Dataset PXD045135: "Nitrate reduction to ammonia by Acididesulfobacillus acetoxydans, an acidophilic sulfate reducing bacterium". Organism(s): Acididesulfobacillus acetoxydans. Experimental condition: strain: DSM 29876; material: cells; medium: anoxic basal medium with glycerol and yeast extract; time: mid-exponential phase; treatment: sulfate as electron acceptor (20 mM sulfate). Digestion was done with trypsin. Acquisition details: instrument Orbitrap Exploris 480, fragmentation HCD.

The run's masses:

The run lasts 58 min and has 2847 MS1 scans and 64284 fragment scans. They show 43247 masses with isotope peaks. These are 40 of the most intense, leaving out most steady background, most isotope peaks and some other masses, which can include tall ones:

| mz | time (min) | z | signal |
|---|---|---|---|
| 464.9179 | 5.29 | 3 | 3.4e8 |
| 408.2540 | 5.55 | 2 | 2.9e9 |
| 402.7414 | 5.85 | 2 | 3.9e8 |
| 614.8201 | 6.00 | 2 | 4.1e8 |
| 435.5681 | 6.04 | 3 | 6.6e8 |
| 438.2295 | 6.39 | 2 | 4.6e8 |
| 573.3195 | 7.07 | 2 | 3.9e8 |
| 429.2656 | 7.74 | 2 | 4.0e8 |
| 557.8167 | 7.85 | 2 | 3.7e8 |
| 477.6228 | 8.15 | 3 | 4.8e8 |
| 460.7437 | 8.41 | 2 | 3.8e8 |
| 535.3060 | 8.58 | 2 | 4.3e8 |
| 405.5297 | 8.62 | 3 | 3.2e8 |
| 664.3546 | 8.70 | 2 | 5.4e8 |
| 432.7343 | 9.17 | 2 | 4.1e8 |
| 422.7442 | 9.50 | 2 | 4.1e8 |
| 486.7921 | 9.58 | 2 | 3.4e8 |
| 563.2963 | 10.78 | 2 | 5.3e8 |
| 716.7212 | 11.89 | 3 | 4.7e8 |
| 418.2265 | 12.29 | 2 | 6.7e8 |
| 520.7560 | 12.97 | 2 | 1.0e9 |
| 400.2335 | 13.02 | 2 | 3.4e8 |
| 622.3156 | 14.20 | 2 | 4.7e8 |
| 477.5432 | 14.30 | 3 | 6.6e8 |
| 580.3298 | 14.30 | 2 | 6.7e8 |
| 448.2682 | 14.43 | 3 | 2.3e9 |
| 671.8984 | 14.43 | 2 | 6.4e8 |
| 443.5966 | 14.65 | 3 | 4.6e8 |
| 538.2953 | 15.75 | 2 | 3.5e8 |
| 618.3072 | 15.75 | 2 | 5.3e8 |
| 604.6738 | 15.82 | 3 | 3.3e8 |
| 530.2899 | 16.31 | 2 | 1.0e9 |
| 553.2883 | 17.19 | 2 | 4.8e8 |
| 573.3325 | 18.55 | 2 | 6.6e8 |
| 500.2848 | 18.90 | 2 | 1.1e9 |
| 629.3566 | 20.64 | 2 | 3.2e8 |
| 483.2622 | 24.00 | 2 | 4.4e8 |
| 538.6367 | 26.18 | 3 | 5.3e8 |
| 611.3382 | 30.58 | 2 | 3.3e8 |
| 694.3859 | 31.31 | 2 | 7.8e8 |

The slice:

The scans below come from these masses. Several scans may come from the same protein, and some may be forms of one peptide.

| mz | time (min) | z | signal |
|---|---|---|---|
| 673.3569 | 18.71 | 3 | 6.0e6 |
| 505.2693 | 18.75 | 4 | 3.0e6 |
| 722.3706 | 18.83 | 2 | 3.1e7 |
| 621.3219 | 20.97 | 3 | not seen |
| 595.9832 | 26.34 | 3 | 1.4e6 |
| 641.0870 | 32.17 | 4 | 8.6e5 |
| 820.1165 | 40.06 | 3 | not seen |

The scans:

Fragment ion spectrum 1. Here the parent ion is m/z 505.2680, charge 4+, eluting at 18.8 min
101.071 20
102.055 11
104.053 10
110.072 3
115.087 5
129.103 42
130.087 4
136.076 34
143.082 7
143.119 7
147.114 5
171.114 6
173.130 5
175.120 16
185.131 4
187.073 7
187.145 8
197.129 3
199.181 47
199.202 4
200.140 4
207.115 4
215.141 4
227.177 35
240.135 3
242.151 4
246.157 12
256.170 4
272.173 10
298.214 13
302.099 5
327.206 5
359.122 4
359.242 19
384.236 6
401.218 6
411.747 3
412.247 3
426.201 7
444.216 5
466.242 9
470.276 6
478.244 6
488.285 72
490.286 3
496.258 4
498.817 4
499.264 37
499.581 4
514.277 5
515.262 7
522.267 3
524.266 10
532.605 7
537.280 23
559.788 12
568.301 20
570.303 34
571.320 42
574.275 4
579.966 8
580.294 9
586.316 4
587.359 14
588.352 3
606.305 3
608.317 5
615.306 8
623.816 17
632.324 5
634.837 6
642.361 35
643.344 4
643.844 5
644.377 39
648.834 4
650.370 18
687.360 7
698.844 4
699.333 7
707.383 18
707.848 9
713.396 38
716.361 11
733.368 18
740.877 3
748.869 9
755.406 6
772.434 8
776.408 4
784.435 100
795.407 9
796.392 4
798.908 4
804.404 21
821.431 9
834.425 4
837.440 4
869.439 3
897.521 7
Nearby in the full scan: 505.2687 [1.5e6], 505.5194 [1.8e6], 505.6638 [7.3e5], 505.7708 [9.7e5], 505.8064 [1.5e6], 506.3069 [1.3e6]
Interpretation: RVGADAYAKDAQQGVELAR (99%)
From: Cobalamin (Vitamin B12)-binding domain protein (DEACI_1424, A0A8S0WX69)
Annotation: 101.071: immonium Q, 102.055: immonium E, 136.076: immonium Y, 175.120: y1, 246.157: y2, 359.242: y3, 384.236: b4, 466.242: y18(4+), 470.276: y4-H2O, 488.285: y4, 499.264: b5, 515.262: b10-H2O(2+), 524.266: b10(2+), 559.788: b11(2+), 570.303: b6, 587.359: y5, 623.816: b12(2+), 634.837: y12-NH3(2+), 643.344: y12(2+), 643.844: y12(2+) iso1, 644.377: y6, 707.848: b14-NH3(2+), 716.361: b14(2+), 733.368: b7, 755.406: y7-NH3, 772.434: y7, 776.408: a8, 804.404: b8
Likely co-fragmented peptide: LLAAAGIEPR, 2+, precursor 505.81. Ions: 227.177: b2, 272.173: y2, 298.214: b3, 401.218: y3, 571.320: y5, 642.361: y6, 713.396: y7, 784.435: y8, 897.521: y9

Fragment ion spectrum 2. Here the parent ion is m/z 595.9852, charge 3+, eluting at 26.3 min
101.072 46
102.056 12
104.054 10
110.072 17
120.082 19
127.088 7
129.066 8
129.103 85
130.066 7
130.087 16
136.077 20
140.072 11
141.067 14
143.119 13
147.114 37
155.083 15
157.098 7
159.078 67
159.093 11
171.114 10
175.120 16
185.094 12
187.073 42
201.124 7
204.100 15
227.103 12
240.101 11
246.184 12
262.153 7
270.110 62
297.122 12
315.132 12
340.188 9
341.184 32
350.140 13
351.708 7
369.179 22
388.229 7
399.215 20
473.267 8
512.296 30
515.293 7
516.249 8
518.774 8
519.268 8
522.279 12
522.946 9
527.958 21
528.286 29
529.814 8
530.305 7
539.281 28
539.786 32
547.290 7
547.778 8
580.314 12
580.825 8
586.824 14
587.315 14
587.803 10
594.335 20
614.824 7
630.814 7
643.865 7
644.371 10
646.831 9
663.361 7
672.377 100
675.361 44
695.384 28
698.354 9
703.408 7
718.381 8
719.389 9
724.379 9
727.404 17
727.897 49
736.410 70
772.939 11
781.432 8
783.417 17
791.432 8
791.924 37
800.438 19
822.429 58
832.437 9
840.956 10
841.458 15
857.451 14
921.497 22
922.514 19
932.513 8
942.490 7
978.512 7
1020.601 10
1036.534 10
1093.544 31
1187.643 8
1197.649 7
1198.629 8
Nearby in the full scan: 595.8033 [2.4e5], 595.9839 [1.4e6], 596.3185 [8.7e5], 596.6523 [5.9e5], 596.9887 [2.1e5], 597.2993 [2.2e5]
Interpretation: DAQQGVELARQWSAVK (99%)
From: Cobalamin (Vitamin B12)-binding domain protein (DEACI_1424, A0A8S0WX69)
Annotation: 101.072: immonium Q, 102.056: immonium E, 129.103: y1-H2O, 130.087: y1-NH3, 147.114: y1, 159.078: a2, 159.093: immonium W, 187.073: b2, 246.184: y2, 297.122: b3-H2O, 315.132: b3, 473.267: y8(2+), 529.814: y9(2+), 594.335: y10(2+), 643.865: y11(2+), 644.371: y11(2+) iso1, 663.361: y12-H2O(2+), 672.377: y12(2+), 718.381: y6, 727.404: y13-H2O(2+), 727.897: y13-NH3(2+), 736.410: y13(2+), 791.432: y14-H2O(2+), 791.924: y14-NH3(2+), 800.438: y14(2+), 1187.643: y10

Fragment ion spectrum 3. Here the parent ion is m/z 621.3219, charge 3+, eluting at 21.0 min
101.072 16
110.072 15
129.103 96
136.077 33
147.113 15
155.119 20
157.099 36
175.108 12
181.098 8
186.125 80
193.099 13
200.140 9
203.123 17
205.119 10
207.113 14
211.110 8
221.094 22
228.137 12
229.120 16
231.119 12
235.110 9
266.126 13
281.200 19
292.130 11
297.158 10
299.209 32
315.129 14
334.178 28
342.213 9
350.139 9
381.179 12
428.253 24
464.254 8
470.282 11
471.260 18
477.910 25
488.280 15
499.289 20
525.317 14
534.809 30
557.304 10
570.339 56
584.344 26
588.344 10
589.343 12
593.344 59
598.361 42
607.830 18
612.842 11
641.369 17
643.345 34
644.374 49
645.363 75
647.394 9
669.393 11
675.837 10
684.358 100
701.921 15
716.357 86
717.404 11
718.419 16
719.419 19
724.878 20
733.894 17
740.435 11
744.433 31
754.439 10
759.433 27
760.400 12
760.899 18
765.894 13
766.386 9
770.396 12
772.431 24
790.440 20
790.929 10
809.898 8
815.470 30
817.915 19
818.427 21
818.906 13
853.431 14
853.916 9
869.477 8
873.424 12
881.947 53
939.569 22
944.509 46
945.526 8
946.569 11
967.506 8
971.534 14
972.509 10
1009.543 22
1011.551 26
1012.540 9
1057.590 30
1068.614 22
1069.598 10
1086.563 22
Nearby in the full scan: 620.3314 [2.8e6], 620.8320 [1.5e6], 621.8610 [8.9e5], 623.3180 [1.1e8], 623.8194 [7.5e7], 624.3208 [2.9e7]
Against scan 1, the neutral mass is about 156.10 Da lighter. Recurring here: that scan's y4, y6, y7 and y12(2+). Shifted by that mass: scan 1's b4 to 228.137 (b3 here).
Interpretation: VGADAYAKDAQQGVELAR (99%)
From: Cobalamin (Vitamin B12)-binding domain protein (DEACI_1424, A0A8S0WX69)
Annotation: 101.072: immonium Q, 129.103: a2, 136.077: immonium Y, 157.099: b2, 200.140: a3, 228.137: b3, 315.129: DAQ internal, 342.213: y3-NH3, 471.260: y4-NH3, 488.280: y4, 607.830: y11(2+), 643.345: y12(2+), 644.374: y6, 716.357: y13-NH3(2+), 724.878: y13(2+), 760.400: y14(2+), 760.899: y14(2+) iso1, 772.431: y7, 817.915: y15(2+), 853.431: y16(2+), 873.424: b9-H2O, 881.947: y17(2+), 971.534: y9, 1086.563: y10
Likely co-fragmented peptide: GKIEAVGGKVEVG, 2+, precursor 621.86. Ions: 175.108: y2, 186.125: b2, 299.209: b3, 428.253: b4, 499.289: b5, 598.361: b6, 645.363: y7, 744.433: y8, 815.470: y9, 939.569: b10, 944.509: y10, 1057.590: y11, 1068.614: b11

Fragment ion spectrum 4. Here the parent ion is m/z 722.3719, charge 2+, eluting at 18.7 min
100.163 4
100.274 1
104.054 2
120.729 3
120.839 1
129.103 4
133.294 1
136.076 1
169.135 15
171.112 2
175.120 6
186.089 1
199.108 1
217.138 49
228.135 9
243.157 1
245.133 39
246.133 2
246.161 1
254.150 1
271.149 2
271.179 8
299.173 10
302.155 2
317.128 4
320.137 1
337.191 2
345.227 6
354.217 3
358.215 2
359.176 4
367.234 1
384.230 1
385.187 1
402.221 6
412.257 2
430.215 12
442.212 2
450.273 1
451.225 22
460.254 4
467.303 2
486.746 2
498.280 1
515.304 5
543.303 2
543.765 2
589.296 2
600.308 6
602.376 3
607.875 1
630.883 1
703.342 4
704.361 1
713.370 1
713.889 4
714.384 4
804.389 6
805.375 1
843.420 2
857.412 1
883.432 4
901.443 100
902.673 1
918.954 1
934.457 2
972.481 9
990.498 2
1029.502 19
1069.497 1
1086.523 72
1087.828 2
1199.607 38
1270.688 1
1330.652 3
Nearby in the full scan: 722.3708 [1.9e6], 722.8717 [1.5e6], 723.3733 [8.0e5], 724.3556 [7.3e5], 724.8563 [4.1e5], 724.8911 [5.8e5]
Interpretation: IMIGGAPTNEDVAR (99%)
From: Cobalamin (Vitamin B12)-binding domain protein (DEACI_1424, A0A8S0WX69)
Annotation: 104.054: immonium M, 171.112: IG internal, 175.120: y1, 186.089: GGA internal, 199.108: PT internal, 217.138: a2, 228.135: IGG internal, 245.133: b2, 299.173: IGGA internal, 302.155: MIG internal, 345.227: y3, 358.215: b3, 359.176: MIGG internal, 451.225: y8(2+), 460.254: y4, 486.746: y9(2+), 515.304: a6, 543.303: b6, 543.765: y11(2+), 589.296: y5, 600.308: y12(2+), 703.342: y6, 713.370: p-H2O(2+), 804.389: y7, 883.432: y8-H2O, 901.443: y8, 972.481: y9, 1029.502: y10, 1069.497: y11-NH3, 1086.523: y11, 1199.607: y12, 1330.652: y13

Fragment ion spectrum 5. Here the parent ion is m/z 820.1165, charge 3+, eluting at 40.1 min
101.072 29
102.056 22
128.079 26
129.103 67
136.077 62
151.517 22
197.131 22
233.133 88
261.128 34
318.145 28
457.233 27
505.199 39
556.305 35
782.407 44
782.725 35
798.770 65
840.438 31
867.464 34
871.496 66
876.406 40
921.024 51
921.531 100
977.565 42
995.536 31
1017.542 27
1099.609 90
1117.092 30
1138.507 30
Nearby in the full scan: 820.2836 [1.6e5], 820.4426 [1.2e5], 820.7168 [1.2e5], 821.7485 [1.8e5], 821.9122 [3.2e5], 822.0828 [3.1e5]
Interpretation: M[+15.9949]LDELVNLIADLKEKEAVEAAK (60%)
From: Cobalamin (Vitamin B12)-binding domain protein (DEACI_1424, A0A8S0WX69), if the peptide is right
Annotation: 102.056: immonium E, 129.103: y1-H2O, 197.131: b2-CH4SO, 233.133: a2, 261.128: b2, 457.233: DELV internal, 505.199: b4, 871.496: y16(2+), 921.024: y17(2+), 921.531: y17(2+) iso1, 977.565: y18(2+), 1099.609: y20(2+)

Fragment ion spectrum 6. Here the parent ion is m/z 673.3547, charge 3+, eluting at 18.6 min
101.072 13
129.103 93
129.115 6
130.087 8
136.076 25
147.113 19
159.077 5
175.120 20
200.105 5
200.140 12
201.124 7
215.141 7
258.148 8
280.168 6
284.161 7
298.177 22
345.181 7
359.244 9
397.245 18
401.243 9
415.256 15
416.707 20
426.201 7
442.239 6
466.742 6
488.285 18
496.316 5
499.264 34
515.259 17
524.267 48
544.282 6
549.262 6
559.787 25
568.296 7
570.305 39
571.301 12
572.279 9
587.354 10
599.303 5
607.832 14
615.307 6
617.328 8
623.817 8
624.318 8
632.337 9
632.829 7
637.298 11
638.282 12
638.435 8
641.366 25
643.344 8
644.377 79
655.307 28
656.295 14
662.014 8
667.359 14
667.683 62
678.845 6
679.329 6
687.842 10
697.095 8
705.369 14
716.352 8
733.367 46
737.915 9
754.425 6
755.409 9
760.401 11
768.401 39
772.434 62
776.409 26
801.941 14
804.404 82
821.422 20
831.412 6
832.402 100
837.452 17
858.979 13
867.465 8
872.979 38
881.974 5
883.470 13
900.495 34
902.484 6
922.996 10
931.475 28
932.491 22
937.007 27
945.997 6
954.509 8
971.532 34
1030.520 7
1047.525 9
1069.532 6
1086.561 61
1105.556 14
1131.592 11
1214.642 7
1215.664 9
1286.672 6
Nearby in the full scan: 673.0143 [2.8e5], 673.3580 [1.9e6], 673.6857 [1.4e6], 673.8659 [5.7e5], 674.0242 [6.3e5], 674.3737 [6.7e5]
Same neutral mass as scan 1, in a different charge state and at about the same time. Shared peaks include scan 1's b14(2+), y1, y3, y4, y5, y6, y7 and y12(2+).
Interpretation: RVGADAYAKDAQQGVELAR (99%)
From: Cobalamin (Vitamin B12)-binding domain protein (DEACI_1424, A0A8S0WX69)
Annotation: 101.072: immonium Q, 129.115: a1, 136.076: immonium Y, 175.120: y1, 200.105: AQ internal, 200.140: AK internal, 359.244: y3, 442.239: y8-NH3(2+), 488.285: y4, 499.264: b5, 515.259: b10-H2O(2+), 524.267: b10(2+), 559.787: b11(2+), 570.305: b6, 587.354: y5, 607.832: y11(2+), 615.307: b12-NH3(2+), 623.817: b12(2+), 624.318: b12(2+) iso1, 643.344: y12(2+), 644.377: y6, 667.359: p-H2O(3+), 667.683: p-NH3(3+), 678.845: b13-H2O(2+), 679.329: b13-NH3(2+), 687.842: b13(2+), 705.369: a7, 716.352: b14(2+), 733.367: b7, 754.425: y7-H2O, 755.409: y7-NH3, 760.401: y14(2+), 772.434: y7, 776.409: a8, 804.404: b8, 883.470: y8-NH3, 900.495: y8, 931.475: y18(2+), 932.491: b9, 954.509: y9-NH3, 971.532: y9, 1047.525: b10, 1069.532: y10-NH3, 1086.561: y10, 1214.642: y11

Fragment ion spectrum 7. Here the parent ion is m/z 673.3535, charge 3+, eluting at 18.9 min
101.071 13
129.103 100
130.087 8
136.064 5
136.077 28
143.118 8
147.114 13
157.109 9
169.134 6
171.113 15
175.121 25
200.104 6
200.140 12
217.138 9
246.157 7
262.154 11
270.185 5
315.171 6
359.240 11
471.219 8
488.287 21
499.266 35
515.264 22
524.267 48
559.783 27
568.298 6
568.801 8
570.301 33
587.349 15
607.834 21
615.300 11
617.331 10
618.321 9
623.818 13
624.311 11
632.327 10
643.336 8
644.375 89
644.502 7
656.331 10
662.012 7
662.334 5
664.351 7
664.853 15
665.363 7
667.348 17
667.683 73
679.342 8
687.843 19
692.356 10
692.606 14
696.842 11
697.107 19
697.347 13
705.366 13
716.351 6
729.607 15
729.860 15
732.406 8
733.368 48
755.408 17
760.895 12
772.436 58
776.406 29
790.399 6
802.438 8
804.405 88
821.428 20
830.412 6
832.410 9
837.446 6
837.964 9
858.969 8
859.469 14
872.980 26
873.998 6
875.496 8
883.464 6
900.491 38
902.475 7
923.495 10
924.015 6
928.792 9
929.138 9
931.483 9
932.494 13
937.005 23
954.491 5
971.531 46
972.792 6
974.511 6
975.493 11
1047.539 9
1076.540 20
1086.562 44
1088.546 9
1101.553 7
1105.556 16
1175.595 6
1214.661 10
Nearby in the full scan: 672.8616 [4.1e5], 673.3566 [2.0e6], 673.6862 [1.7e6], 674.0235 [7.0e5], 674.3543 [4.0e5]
Same precursor as scan 6 and at about the same time. Recurring here: that scan's y7, y8, y9, y10, y11, y11(2+), y12(2+) and y18(2+).
Interpretation: RVGADAYAKDAQQGVELAR (99%)
From: Cobalamin (Vitamin B12)-binding domain protein (DEACI_1424, A0A8S0WX69)
Annotation: 101.071: immonium Q, 136.077: immonium Y, 157.109: y1-H2O, 175.121: y1, 200.104: AQ internal, 200.140: AK internal, 246.157: y2, 359.240: y3, 488.287: y4, 499.266: b5, 515.264: b10-H2O(2+), 524.267: b10(2+), 559.783: b11(2+), 570.301: b6, 587.349: y5, 607.834: y11(2+), 615.300: b12-NH3(2+), 623.818: b12(2+), 643.336: y12(2+), 644.375: y6, 667.348: p-H2O(3+), 667.683: p-NH3(3+), 679.342: b13-NH3(2+), 687.843: b13(2+), 716.351: b14(2+), 733.368: b7, 755.408: y7-NH3, 772.436: y7, 776.406: a8, 804.405: b8, 830.412: b16(2+), 883.464: y8-NH3, 900.491: y8, 931.483: y18(2+), 932.494: b9, 954.491: y9-NH3, 971.531: y9, 1047.539: b10, 1086.562: y10, 1101.553: b11-NH3, 1214.661: y11

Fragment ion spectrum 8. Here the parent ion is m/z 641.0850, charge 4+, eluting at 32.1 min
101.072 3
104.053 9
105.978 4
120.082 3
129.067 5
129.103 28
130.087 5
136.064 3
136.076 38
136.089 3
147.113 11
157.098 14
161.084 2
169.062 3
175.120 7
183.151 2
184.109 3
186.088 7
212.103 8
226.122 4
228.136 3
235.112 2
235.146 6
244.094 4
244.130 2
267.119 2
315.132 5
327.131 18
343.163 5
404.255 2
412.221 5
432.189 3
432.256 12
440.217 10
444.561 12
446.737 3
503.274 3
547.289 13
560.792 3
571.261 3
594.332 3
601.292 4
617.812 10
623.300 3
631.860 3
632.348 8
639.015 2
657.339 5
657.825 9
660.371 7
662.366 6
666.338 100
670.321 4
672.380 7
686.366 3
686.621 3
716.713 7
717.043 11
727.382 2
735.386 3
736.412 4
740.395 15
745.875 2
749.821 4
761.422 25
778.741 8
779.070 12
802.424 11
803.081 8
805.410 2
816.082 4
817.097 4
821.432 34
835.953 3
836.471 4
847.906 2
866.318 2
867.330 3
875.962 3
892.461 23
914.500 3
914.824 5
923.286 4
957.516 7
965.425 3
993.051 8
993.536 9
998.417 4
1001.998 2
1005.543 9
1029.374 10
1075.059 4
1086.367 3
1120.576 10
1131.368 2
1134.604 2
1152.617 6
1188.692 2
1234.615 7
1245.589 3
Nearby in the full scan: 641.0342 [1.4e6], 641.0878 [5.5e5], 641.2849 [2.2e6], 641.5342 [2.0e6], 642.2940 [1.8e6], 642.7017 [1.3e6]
Against scan 3, this peptide measures about 699.37 Da heavier. Shared peaks include that scan's b2 and b3. Moved by the same mass, divided by the ion's charge: that scan's y11(2+) to 957.516 (y17(2+) here), y12(2+) to 993.051 (y18(2+) here).
Interpretation: VGADAYAKDAQQGVELARQWSAVK (99%)
From: Cobalamin (Vitamin B12)-binding domain protein (DEACI_1424, A0A8S0WX69)
Annotation: 101.072: immonium Q, 129.103: a2, 130.087: y1-NH3, 136.076: immonium Y, 147.113: y1, 157.098: b2, 228.136: b3, 244.094: GAD internal, 315.132: DAQ internal, 343.163: b4, 404.255: y4, 594.332: y10(2+), 601.292: b12-NH3(2+), 662.366: y18(3+), 672.380: y12(2+), 716.713: y19(3+), 717.043: y19(3+) iso1, 736.412: y13(2+), 740.395: y20(3+), 778.741: y21(3+), 779.070: y21(3+) iso1, 802.424: y22(3+), 821.432: y23(3+), 835.953: y15(2+), 957.516: y17(2+), 993.051: y18(2+)

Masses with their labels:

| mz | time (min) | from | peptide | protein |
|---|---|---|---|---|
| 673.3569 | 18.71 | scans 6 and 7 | RVGADAYAKDAQQGVELAR | Cobalamin (Vitamin B12)-binding domain protein (A0A8S0WX69) |
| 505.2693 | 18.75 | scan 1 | RVGADAYAKDAQQGVELAR | Cobalamin (Vitamin B12)-binding domain protein (A0A8S0WX69) |
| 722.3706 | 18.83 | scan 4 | IMIGGAPTNEDVAR | Cobalamin (Vitamin B12)-binding domain protein (A0A8S0WX69) |
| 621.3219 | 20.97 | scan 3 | VGADAYAKDAQQGVELAR | Cobalamin (Vitamin B12)-binding domain protein (A0A8S0WX69) |
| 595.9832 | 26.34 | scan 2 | DAQQGVELARQWSAVK | Cobalamin (Vitamin B12)-binding domain protein (A0A8S0WX69) |
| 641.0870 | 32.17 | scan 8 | VGADAYAKDAQQGVELARQWSAVK | Cobalamin (Vitamin B12)-binding domain protein (A0A8S0WX69) |
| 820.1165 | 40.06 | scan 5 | M[+15.9949]LDELVNLIADLKEKEAVEAAK (uncertain) | Cobalamin (Vitamin B12)-binding domain protein (A0A8S0WX69), if the peptide is right |

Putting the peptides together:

- Scans 1, 2, 3, 4, 6, 7 and 8: 5 peptides of Cobalamin (Vitamin B12)-binding domain protein (DEACI_1424, A0A8S0WX69). These scans cover residues 173-211 of its 211 residues. Scan 5 may belong here too.